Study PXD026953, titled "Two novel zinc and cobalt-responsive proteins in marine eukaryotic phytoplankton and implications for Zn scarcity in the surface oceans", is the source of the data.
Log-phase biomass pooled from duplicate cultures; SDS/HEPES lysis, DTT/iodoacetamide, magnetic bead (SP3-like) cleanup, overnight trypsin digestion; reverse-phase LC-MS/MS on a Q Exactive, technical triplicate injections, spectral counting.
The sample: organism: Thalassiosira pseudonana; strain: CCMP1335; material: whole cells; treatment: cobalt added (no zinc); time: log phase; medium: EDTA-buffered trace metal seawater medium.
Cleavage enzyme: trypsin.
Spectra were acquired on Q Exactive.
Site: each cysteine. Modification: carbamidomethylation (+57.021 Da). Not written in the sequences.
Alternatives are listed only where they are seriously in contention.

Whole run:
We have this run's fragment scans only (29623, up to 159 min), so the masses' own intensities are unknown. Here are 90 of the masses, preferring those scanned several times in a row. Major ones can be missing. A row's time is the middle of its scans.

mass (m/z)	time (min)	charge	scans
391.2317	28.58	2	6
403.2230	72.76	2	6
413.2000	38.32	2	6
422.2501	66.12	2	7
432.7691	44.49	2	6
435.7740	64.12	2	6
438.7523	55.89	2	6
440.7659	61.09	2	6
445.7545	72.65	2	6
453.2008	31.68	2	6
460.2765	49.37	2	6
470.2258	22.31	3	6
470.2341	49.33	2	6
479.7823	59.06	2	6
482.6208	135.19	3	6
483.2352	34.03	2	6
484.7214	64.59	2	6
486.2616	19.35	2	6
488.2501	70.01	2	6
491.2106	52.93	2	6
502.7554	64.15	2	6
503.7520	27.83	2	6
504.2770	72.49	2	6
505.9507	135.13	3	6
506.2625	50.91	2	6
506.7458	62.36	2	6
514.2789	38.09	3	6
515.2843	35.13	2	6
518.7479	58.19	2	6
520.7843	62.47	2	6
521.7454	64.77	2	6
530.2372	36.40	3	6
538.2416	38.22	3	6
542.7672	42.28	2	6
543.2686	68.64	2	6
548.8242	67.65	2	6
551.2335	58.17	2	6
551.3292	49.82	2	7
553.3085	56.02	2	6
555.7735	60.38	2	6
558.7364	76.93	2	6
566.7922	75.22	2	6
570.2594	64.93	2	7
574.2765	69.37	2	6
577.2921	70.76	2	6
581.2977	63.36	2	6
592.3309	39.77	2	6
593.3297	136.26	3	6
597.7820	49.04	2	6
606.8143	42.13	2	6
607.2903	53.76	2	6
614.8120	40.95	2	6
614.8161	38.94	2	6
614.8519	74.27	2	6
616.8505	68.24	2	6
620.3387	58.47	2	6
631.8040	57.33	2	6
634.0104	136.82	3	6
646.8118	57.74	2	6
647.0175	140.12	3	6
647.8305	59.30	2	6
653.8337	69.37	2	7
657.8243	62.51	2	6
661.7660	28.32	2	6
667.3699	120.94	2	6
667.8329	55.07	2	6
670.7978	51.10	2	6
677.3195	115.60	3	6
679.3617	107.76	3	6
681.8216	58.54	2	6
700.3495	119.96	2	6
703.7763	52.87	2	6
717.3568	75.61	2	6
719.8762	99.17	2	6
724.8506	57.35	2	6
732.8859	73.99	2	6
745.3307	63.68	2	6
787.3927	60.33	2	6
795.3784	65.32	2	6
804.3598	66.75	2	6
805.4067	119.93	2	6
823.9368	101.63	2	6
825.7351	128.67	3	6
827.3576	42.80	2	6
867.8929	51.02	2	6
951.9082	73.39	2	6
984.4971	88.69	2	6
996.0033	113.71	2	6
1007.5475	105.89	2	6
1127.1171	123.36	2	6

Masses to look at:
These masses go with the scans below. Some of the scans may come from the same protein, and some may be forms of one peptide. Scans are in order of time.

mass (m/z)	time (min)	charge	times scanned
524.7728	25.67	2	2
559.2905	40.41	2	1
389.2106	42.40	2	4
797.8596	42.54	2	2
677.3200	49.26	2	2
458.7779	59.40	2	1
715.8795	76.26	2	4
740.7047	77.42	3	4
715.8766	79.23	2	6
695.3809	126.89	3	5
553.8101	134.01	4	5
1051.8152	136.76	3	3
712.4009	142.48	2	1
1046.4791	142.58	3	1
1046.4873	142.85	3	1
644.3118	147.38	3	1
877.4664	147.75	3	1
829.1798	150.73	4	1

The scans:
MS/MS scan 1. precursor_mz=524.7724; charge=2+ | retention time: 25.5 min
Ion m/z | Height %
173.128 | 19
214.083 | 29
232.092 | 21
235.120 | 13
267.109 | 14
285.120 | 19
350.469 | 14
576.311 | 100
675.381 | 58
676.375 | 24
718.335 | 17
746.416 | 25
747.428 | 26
Match: SGSAAVSASVGR
Confidence: 0.90
Source protein: ATP synthase subunit beta (THAPS_41256, B5YP88, Thalassiosira pseudonana)
Labelled peaks: 214.083 [b_3-H2O], 232.092 [b_3], 285.120 [b_4-H2O], 576.311 [y_6], 675.381 [y_7], 718.335 [b_9], 746.416 [y_8]

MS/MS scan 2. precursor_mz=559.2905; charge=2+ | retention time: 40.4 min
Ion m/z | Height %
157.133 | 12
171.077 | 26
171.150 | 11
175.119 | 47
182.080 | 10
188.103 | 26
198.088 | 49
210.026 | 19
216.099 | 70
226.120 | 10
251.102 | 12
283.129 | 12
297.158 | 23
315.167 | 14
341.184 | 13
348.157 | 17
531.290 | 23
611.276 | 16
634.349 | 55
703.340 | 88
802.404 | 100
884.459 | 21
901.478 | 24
Match: NTVVGDENLR isolated at M+1
Confidence: 0.99
Source protein: ABC transporter protein (THAPSDRAFT_264421, B8CDY3, Thalassiosira pseudonana)
Labelled peaks: 175.119 [y_1], 188.103 [a_2], 198.088 [b_2-H2O], 216.099 [b_2], 297.158 [b_3-H2O], 315.167 [b_3], 531.290 [y_4], 703.340 [y_6], 802.404 [y_7], 884.459 [y_8-NH3], 901.478 [y_8]

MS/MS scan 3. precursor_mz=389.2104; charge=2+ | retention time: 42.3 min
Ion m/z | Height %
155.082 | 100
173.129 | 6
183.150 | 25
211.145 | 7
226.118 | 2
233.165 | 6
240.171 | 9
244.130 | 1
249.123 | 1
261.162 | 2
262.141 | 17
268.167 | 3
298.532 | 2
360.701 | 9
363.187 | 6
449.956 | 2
Match: GPIFTDK
Confidence: 0.98
Source protein: ATP synthase subunit beta (THAPS_41256, B5YP88, Thalassiosira pseudonana)
Labelled peaks: 155.082 [b_2], 183.150 [PI-CO internal], 211.145 [PI internal], 233.165 [IF-CO internal], 240.171 [a_3], 244.130 [y_2-H2O], 249.123 [FT internal], 261.162 [IF internal], 262.141 [y_2], 268.167 [b_3], 360.701 [y_6^2+], 363.187 [y_3]

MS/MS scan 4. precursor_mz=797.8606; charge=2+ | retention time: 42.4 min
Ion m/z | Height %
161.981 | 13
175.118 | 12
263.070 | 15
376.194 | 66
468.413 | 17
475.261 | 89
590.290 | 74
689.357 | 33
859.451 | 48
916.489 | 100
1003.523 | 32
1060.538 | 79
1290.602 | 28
Match: GTM[+15.9949]DNGSGGIVDVSNR
Confidence: 0.99
Source protein: Uncharacterized protein (THAPSDRAFT_25838, B8CG95, Thalassiosira pseudonana)
Labelled peaks: 175.118 [y_1], 263.070 [M[+15.9949]D internal], 376.194 [y_3], 475.261 [y_4], 590.290 [y_5], 689.357 [y_6], 859.451 [y_8], 916.489 [y_9], 1003.523 [y_10], 1060.538 [y_11]

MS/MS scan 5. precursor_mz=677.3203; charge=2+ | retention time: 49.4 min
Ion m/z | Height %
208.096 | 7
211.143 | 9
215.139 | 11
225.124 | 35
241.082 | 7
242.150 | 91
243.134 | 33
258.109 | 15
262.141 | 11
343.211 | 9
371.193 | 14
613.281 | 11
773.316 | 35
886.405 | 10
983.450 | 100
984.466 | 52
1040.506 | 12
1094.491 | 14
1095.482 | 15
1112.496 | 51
Match: LQEPICSTYDK
Confidence: 0.99
Source protein: ER lumen protein-retaining receptor (THAPSDRAFT_34218, B8C2C4, Thalassiosira pseudonana)
Labelled peaks: 211.143 [PI internal], 225.124 [b_2-NH3], 242.150 [b_2], 258.109 [QE internal], 262.141 [y_2], 371.193 [b_3], 613.281 [y_5], 773.316 [y_6], 886.405 [y_7], 983.450 [y_8], 1094.491 [y_9-H2O], 1095.482 [y_9-NH3], 1112.496 [y_9]

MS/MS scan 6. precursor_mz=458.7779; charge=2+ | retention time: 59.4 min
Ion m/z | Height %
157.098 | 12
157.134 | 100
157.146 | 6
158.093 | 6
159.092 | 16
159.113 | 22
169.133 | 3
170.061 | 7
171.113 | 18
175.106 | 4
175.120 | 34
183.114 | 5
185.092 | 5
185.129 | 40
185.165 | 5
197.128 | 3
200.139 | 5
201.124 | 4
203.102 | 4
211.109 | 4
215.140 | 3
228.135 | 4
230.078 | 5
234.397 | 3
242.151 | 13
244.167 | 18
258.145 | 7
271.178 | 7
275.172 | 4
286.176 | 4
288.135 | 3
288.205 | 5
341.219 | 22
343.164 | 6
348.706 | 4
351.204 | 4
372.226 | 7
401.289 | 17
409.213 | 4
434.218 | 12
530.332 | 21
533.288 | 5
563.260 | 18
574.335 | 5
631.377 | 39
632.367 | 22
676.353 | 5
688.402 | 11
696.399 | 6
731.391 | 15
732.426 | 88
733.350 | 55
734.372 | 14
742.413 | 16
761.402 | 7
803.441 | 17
Match: ALTTEIIR
Confidence: 0.99
Source protein: Large ribosomal subunit protein bL17c (RK17, B8CAZ9, Thalassiosira pseudonana)
Labelled peaks: 157.134 [a_2], 158.093 [y_1-NH3], 175.106 [TT-CO internal], 175.120 [y_1], 185.092 [TT-H2O internal], 185.129 [b_2], 197.128 [LT-H2O internal], 203.102 [TT internal], 215.140 [LT internal], 271.178 [y_2-NH3], 286.176 [b_3], 288.205 [y_2], 401.289 [y_3], 530.332 [y_4], 631.377 [y_5], 732.426 [y_6]

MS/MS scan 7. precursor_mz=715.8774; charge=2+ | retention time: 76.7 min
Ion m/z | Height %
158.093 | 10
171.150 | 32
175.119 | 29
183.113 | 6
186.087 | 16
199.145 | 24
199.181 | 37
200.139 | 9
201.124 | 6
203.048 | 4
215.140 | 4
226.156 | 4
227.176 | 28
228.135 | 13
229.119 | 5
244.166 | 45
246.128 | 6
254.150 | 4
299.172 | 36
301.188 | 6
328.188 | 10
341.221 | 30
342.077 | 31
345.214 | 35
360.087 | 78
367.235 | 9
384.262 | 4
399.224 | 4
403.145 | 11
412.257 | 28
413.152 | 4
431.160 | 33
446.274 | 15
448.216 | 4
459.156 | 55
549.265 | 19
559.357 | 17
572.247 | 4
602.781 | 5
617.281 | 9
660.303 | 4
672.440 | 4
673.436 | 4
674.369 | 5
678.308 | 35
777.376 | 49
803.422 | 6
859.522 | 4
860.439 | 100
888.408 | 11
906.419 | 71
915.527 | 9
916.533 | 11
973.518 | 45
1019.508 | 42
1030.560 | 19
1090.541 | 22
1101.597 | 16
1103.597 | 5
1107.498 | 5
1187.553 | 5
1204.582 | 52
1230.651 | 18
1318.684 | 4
Match: ILNALEVETTGDR
Confidence: 0.99
Source protein: ATP synthase subunit beta (THAPS_41256, B5YP88, Thalassiosira pseudonana)
Labelled peaks: 158.093 [y_1-NH3], 175.119 [y_1], 199.181 [a_2], 227.176 [b_2], 299.172 [LNA internal], 341.221 [b_3], 384.262 [a_4], 412.257 [b_4], 448.216 [y_4], 549.265 [y_5], 660.303 [y_6-H2O], 678.308 [y_6], 777.376 [y_7], 888.408 [y_8-H2O], 906.419 [y_8], 1019.508 [y_9], 1090.541 [y_10], 1187.553 [y_11-NH3], 1204.582 [y_11]

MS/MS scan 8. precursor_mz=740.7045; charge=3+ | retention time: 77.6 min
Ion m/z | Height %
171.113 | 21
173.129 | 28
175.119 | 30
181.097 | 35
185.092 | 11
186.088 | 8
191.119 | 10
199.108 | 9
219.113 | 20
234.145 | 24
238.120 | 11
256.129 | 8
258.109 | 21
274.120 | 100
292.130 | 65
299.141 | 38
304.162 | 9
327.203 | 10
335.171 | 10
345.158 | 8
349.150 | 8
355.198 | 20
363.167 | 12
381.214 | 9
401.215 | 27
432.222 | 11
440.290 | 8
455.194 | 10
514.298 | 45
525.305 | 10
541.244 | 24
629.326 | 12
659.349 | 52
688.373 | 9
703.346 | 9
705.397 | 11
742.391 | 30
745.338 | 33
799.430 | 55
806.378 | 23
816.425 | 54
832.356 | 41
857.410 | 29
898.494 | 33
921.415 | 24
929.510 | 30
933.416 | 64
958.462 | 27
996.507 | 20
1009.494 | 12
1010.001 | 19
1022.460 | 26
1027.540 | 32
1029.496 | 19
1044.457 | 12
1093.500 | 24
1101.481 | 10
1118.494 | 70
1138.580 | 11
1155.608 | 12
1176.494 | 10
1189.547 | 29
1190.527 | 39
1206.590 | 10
Match: IPSAVGYQPTLATDM[+15.9949]GGLQER
Confidence: 0.99
Source protein: ATP synthase subunit beta (THAPS_41256, B5YP88, Thalassiosira pseudonana)
Labelled peaks: 175.119 [y_1], 238.120 [PSA-H2O internal], 256.129 [PSA internal], 304.162 [y_2], 349.150 [GYQ internal], 355.198 [PSAV internal], 432.222 [y_3], 525.305 [b_6], 659.349 [y_6], 688.373 [b_7], 742.391 [y_7-CH4SO], 806.378 [y_7], 816.425 [b_8], 857.410 [y_8-CH4SO], 921.415 [y_8], 958.462 [y_9-CH4SO], 996.507 [b_10-H2O], 1022.460 [y_9], 1029.496 [y_10-CH4SO], 1093.500 [y_10], 1189.547 [y_11-NH3], 1206.590 [y_11]
Likely co-fragmented peptide: GSFAGQTSGFCFSK (2+, m/z 740.83): 234.145 [y_2], 292.130 [b_3], 363.167 [b_4], 381.214 [y_3], 541.244 [y_4], 745.338 [y_6], 933.416 [y_8], 1118.494 [y_10]

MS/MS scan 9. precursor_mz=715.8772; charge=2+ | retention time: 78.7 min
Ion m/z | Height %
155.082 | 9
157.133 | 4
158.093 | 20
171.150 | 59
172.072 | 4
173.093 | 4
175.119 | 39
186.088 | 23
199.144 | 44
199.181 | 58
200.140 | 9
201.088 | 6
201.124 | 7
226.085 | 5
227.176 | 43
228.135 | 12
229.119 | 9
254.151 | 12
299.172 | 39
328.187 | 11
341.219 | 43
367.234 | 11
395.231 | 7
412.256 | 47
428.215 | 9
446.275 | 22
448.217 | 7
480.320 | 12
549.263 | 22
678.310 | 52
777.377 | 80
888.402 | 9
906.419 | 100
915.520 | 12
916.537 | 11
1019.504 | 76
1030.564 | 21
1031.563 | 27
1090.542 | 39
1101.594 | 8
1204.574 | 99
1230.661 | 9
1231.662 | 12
The same precursor as scan 7, but 2 min later. The peaks in common include that scan's y_4, y_5, y_6, y_7, y_8, y_9, y_10 and y_11.
Match: ILNALEVETTGDR
Confidence: 0.99
Source protein: ATP synthase subunit beta (THAPS_41256, B5YP88, Thalassiosira pseudonana)
Labelled peaks: 158.093 [y_1-NH3], 175.119 [y_1], 186.088 [NA internal], 199.181 [a_2], 200.140 [LN-CO internal], 201.124 [EV-CO internal], 227.176 [b_2], 228.135 [LN internal], 229.119 [EV internal], 299.172 [LNA internal], 341.219 [b_3], 395.231 [b_4-NH3], 412.256 [b_4], 428.215 [NALE internal], 448.217 [y_4], 549.263 [y_5], 678.310 [y_6], 777.377 [y_7], 888.402 [y_8-H2O], 906.419 [y_8], 1019.504 [y_9], 1090.542 [y_10], 1204.574 [y_11]

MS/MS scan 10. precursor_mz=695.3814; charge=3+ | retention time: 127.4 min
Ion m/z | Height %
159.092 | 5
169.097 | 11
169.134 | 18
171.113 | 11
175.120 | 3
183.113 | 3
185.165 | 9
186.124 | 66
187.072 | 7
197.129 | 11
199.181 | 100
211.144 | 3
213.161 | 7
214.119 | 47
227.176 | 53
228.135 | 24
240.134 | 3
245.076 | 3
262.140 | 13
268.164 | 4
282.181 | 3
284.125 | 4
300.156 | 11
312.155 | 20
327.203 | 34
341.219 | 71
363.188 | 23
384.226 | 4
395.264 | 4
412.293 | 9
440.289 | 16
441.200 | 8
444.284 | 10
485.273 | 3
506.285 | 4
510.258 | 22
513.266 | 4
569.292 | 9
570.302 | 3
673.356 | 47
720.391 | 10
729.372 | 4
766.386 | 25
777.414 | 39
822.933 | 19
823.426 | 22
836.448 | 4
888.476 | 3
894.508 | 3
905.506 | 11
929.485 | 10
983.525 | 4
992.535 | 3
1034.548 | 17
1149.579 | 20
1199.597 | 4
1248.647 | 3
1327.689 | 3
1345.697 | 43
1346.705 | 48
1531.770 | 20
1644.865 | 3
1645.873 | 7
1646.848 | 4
Match: IINVIGEPVDEKGPIFTDK
Confidence: 0.99
Source protein: ATP synthase subunit beta (THAPS_41256, B5YP88, Thalassiosira pseudonana)
Labelled peaks: 169.134 [PV-CO internal], 171.113 [IG internal], 185.165 [VI-CO internal], 186.124 [KG internal], 187.072 [GE internal], 197.129 [PV internal], 199.181 [a_2], 211.144 [PI internal], 213.161 [VI internal], 214.119 [NV internal], 227.176 [b_2], 228.135 [IN internal], 245.076 [DE internal], 262.140 [y_2], 268.164 [GPI internal], 284.125 [GEP internal], 300.156 [IGE internal], 312.155 [PVD internal], 327.203 [INV internal], 341.219 [b_3], 363.188 [y_3], 384.226 [NVIG internal], 412.293 [a_4], 440.289 [b_4], 441.200 [EPVD internal], 510.258 [y_4], 569.292 [PVDEK internal], 673.356 [y_12^2+], 720.391 [y_6], 729.372 [y_13-NH3^2+], 766.386 [y_14^2+], 777.414 [y_7], 822.933 [y_15^2+], 888.476 [y_8-NH3], 905.506 [y_8], 929.485 [y_17^2+], 1034.548 [y_9], 1149.579 [y_10], 1248.647 [y_11], 1327.689 [y_12-H2O], 1345.697 [y_12], 1346.705 [y_12 M+1], 1531.770 [y_14], 1644.865 [y_15], 1645.873 [y_15 M+1]

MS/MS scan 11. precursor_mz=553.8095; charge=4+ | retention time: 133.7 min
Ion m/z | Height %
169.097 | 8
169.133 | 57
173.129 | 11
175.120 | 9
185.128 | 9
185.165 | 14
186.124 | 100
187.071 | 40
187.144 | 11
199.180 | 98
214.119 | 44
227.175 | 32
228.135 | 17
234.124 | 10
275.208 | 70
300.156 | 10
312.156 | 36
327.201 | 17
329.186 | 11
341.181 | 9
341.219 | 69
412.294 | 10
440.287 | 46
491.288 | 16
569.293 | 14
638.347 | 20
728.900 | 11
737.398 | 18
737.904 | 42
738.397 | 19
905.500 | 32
Relative to scan 10, this peptide measures about 128.09 Da heavier. The peaks in common include that scan's b_2, b_3 and b_4. Shifted by that mass, divided by the ion's charge: scan 10's y_4 to 638.347 (y_5 here), y_7 to 905.500 (y_8 here), y_12^2+ to 737.398 (y_13^2+ here).
Match: IINVIGEPVDEKGPIFTDKK
Confidence: 0.90
Source protein: ATP synthase subunit beta (THAPS_41256, B5YP88, Thalassiosira pseudonana)
Labelled peaks: 186.124 [KG internal], 187.071 [GE internal], 199.180 [a_2], 214.119 [NV internal], 227.175 [b_2], 228.135 [IN internal], 275.208 [y_2], 300.156 [IGE internal], 312.156 [PVD internal], 327.201 [INV internal], 341.219 [b_3], 412.294 [a_4], 440.287 [b_4], 491.288 [y_4], 569.293 [PVDEK internal], 638.347 [y_5], 737.398 [y_13^2+], 905.500 [y_8]

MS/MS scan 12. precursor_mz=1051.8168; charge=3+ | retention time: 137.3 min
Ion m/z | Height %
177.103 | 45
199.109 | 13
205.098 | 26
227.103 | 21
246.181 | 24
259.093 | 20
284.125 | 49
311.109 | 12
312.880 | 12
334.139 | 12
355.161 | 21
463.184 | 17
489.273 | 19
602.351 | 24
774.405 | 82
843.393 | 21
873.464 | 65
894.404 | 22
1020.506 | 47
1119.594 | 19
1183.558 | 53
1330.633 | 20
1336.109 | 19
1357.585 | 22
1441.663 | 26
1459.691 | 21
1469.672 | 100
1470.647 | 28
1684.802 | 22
Match: GFEEIINGEHDDLPEGAFYM[+15.9949]VGDINEVK
Confidence: 0.90
Source protein: ATP synthase subunit beta (THAPS_41256, B5YP88, Thalassiosira pseudonana)
Labelled peaks: 177.103 [a_2], 199.109 [PE-CO internal], 205.098 [b_2], 227.103 [PE internal], 246.181 [y_2], 259.093 [EE internal], 284.125 [PEG internal], 311.109 [YM[+15.9949] internal], 334.139 [b_3], 355.161 [PEGA internal], 463.184 [b_4], 489.273 [y_4], 602.351 [y_5], 774.405 [y_7], 843.393 [b_8-NH3], 873.464 [y_8], 1020.506 [y_9], 1183.558 [y_10], 1330.633 [y_11], 1441.663 [y_13-NH3], 1469.672 [b_13], 1684.802 [y_15]

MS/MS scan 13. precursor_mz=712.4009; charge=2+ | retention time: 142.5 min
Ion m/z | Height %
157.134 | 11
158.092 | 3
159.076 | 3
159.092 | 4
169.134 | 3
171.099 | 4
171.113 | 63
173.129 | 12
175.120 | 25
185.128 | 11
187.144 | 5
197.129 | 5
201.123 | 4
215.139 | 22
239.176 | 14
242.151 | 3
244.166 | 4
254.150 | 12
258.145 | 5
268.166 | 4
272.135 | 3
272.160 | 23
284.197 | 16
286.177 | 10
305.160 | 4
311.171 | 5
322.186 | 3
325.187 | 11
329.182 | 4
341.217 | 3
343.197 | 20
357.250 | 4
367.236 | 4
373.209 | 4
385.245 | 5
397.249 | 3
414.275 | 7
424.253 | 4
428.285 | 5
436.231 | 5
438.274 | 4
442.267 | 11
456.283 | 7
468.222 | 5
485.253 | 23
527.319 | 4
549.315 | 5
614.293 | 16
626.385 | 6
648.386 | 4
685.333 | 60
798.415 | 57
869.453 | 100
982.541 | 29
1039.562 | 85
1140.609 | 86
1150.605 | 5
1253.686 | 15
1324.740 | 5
Match: VALTGLAIAEYFR
Confidence: 0.99
Source protein: ATP synthase subunit beta (THAPS_41256, B5YP88, Thalassiosira pseudonana)
Labelled peaks: 157.134 [AL-CO internal], 158.092 [y_1-NH3], 159.076 [TG internal], 171.113 [b_2], 175.120 [y_1], 185.128 [AL internal], 187.144 [LT-CO internal], 197.129 [LT-H2O internal], 215.139 [LT internal], 242.151 [GLA internal], 254.150 [LTG-H2O internal], 268.166 [ALT-H2O internal], 272.160 [LTG internal], 284.197 [b_3], 286.177 [ALT internal], 305.160 [y_2-NH3], 322.186 [y_2], 343.197 [ALTG internal], 357.250 [a_4], 367.236 [b_4-H2O], 385.245 [b_4], 414.275 [a_5], 424.253 [b_5-H2O], 442.267 [b_5], 468.222 [y_3-NH3], 485.253 [y_3], 614.293 [y_4], 626.385 [b_7], 685.333 [y_5], 798.415 [y_6], 869.453 [y_7], 982.541 [y_8], 1039.562 [y_9], 1140.609 [y_10], 1253.686 [y_11], 1324.740 [y_12]

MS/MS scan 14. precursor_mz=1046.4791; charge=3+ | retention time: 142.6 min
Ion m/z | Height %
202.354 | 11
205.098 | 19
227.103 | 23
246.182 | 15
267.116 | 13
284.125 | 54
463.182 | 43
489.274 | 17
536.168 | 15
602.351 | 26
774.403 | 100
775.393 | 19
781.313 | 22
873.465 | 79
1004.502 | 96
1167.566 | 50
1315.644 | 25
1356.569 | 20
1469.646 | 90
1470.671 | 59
Against scan 12, the neutral mass is about 16.01 Da lighter. The peaks in common include that scan's b_2, b_4, b_13, y_2, y_4, y_5, y_7 and y_8. Moved by the same mass: that scan's y_9 to 1004.502, y_10 to 1167.566.
Match: GFEEIINGEHDDLPEGAFYMVGDINEVK
Confidence: 0.90
Source protein: ATP synthase subunit beta (THAPS_41256, B5YP88, Thalassiosira pseudonana)
Labelled peaks: 205.098 [b_2], 227.103 [PE internal], 246.182 [y_2], 284.125 [PEG internal], 463.182 [b_4], 489.274 [y_4], 602.351 [y_5], 774.403 [y_7], 873.465 [y_8], 1004.502 [y_9], 1167.566 [y_10], 1356.569 [b_12], 1469.646 [b_13]

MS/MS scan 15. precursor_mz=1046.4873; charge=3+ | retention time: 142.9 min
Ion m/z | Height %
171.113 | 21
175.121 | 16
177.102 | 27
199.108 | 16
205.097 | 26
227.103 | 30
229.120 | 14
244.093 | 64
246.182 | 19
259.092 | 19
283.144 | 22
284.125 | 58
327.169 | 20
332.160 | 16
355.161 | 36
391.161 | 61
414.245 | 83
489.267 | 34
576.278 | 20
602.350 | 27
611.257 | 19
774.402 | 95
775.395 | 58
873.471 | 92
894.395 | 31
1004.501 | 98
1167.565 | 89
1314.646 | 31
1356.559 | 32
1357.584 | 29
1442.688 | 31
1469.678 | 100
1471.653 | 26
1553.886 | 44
Same precursor as scan 14 and at about the same time. Shared peaks include scan 14's b_13, y_2, y_4, y_5, y_7, y_8, y_9 and y_10.
Match: GFEEIINGEHDDLPEGAFYMVGDINEVK
Confidence: 0.90
Source protein: ATP synthase subunit beta (THAPS_41256, B5YP88, Thalassiosira pseudonana)
Labelled peaks: 177.102 [a_2], 199.108 [PE-CO internal], 205.097 [b_2], 227.103 [PE internal], 229.120 [DL internal], 244.093 [NE internal], 246.182 [y_2], 259.092 [EE internal], 284.125 [PEG internal], 355.161 [PEGA internal], 489.267 [y_4], 602.350 [y_5], 774.402 [y_7], 873.471 [y_8], 1004.501 [y_9], 1167.565 [y_10], 1314.646 [y_11], 1356.559 [b_12], 1442.688 [y_13], 1469.678 [b_13]

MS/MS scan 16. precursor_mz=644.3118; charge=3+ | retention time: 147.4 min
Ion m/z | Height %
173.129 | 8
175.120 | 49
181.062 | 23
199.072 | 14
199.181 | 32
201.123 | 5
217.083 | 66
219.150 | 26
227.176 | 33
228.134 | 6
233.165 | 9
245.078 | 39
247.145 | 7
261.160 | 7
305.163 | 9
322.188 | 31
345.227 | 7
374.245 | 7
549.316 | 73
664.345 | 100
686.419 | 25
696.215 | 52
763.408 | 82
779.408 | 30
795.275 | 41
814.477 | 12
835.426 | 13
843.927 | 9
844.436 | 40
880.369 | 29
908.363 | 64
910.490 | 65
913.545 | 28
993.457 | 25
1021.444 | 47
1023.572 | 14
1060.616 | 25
Match: DEEGQDVLLFVDNIFR, carrying a sodium ion in place of a proton (+21.982 Da) at an undetermined site
Confidence: 0.90
Source protein: ATP synthase subunit beta (THAPS_41256, B5YP88, Thalassiosira pseudonana)
Labelled peaks: 175.120 [y_1], 199.181 [LL-CO internal], 217.083 [a_2], 219.150 [FV-CO internal], 227.176 [LL internal], 228.134 [NI internal], 233.165 [LF-CO internal], 245.078 [b_2], 247.145 [FV internal], 261.160 [LF internal], 305.163 [y_2-NH3], 322.188 [y_2], 374.245 [LLF internal], 549.316 [y_4], 664.345 [y_5], 696.215 [b_6], 763.408 [y_6], 779.408 [y_13^2+], 795.275 [b_7], 835.426 [y_14-NH3^2+], 843.927 [y_14^2+], 880.369 [a_8], 908.363 [b_8], 910.490 [y_7], 993.457 [a_9], 1021.444 [b_9], 1023.572 [y_8]

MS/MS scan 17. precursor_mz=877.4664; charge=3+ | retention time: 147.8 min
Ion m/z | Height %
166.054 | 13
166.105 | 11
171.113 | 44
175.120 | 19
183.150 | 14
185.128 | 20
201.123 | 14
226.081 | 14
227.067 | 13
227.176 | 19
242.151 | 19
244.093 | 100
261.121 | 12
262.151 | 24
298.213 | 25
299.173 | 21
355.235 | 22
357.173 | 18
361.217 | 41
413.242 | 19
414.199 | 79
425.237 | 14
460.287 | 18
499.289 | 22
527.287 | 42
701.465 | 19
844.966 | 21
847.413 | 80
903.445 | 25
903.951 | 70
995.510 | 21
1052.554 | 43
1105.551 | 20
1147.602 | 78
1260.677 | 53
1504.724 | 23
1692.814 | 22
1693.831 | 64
Match: GLQDIIAILGMDELSEDDKLVVSR isolated at M+1
Confidence: 0.99
Source protein: ATP synthase subunit beta (THAPS_41256, B5YP88, Thalassiosira pseudonana)
Labelled peaks: 171.113 [b_2], 175.120 [y_1], 185.128 [IA internal], 201.123 [LS internal], 227.176 [II internal], 242.151 [LQ internal], 244.093 [QD internal], 262.151 [y_2], 298.213 [IIA internal], 299.173 [b_3], 355.235 [AILG internal], 361.217 [y_3], 413.242 [DIIA internal], 414.199 [b_4], 460.287 [y_4], 499.289 [a_5], 527.287 [b_5], 701.465 [y_6], 903.445 [y_16^2+], 903.951 [y_16^2+ M+1], 995.510 [y_18^2+], 1147.602 [y_10], 1260.677 [y_11], 1504.724 [y_13], 1692.814 [y_15], 1693.831 [y_15 M+1]

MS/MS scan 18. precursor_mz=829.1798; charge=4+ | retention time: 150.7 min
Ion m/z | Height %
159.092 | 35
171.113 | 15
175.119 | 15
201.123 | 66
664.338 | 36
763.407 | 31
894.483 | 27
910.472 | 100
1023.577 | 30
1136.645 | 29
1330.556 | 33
Compared with scan 16, this peptide measures about 1382.78 Da heavier. Shared peaks include scan 16's y_1, y_5, y_6 and y_7.
Match: VALTGLAIAEYFRDEEGQDVLLFVDNIFR
Confidence: 0.90
Source protein: ATP synthase subunit beta (THAPS_41256, B5YP88, Thalassiosira pseudonana)
Labelled peaks: 171.113 [b_2], 175.119 [y_1], 664.338 [y_5], 763.407 [y_6], 910.472 [y_7], 1136.645 [y_9]

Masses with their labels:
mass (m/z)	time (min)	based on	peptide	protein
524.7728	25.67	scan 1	SGSAAVSASVGR	ATP synthase subunit beta (B5YP88)
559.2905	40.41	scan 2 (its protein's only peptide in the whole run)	NTVVGDENLR isolated at M+1	ABC transporter protein (B8CDY3) (rests on one peptide)
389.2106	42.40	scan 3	GPIFTDK	ATP synthase subunit beta (B5YP88)
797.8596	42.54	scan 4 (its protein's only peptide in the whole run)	GTM[+15.9949]DNGSGGIVDVSNR	Uncharacterized protein (B8CG95) (rests on one peptide)
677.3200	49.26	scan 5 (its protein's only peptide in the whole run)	LQEPICSTYDK	ER lumen protein-retaining receptor (B8C2C4) (rests on one peptide)
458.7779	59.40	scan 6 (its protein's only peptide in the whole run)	ALTTEIIR	RK17 (rests on one peptide)
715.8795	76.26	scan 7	ILNALEVETTGDR	ATP synthase subunit beta (B5YP88)
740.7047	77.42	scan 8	IPSAVGYQPTLATDM[+15.9949]GGLQER	ATP synthase subunit beta (B5YP88)
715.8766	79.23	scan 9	ILNALEVETTGDR	ATP synthase subunit beta (B5YP88)
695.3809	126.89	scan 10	IINVIGEPVDEKGPIFTDK	ATP synthase subunit beta (B5YP88)
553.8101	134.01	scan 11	IINVIGEPVDEKGPIFTDKK	ATP synthase subunit beta (B5YP88)
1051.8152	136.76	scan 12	GFEEIINGEHDDLPEGAFYM[+15.9949]VGDINEVK	ATP synthase subunit beta (B5YP88)
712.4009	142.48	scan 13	VALTGLAIAEYFR	ATP synthase subunit beta (B5YP88)
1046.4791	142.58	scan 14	GFEEIINGEHDDLPEGAFYMVGDINEVK	ATP synthase subunit beta (B5YP88)
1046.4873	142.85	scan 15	GFEEIINGEHDDLPEGAFYMVGDINEVK	ATP synthase subunit beta (B5YP88)
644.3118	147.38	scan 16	DEEGQDVLLFVDNIFR plus a sodium ion in place of a proton (+21.982 Da), site not determined	ATP synthase subunit beta (B5YP88)
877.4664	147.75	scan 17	GLQDIIAILGMDELSEDDKLVVSR isolated at M+1	ATP synthase subunit beta (B5YP88)
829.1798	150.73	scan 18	VALTGLAIAEYFRDEEGQDVLLFVDNIFR	ATP synthase subunit beta (B5YP88)

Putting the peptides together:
- Scans 1, 3, 7, 8, 9, 10, 11, 12, 13, 14, 15, 16, 17 and 18: 11 peptides of ATP synthase subunit beta (THAPS_41256, B5YP88, Thalassiosira pseudonana). These scans cover residues 17-28, 48-60, 110-129, 257-285, 300-320, 408-431 and 465-492 of its 500 residues.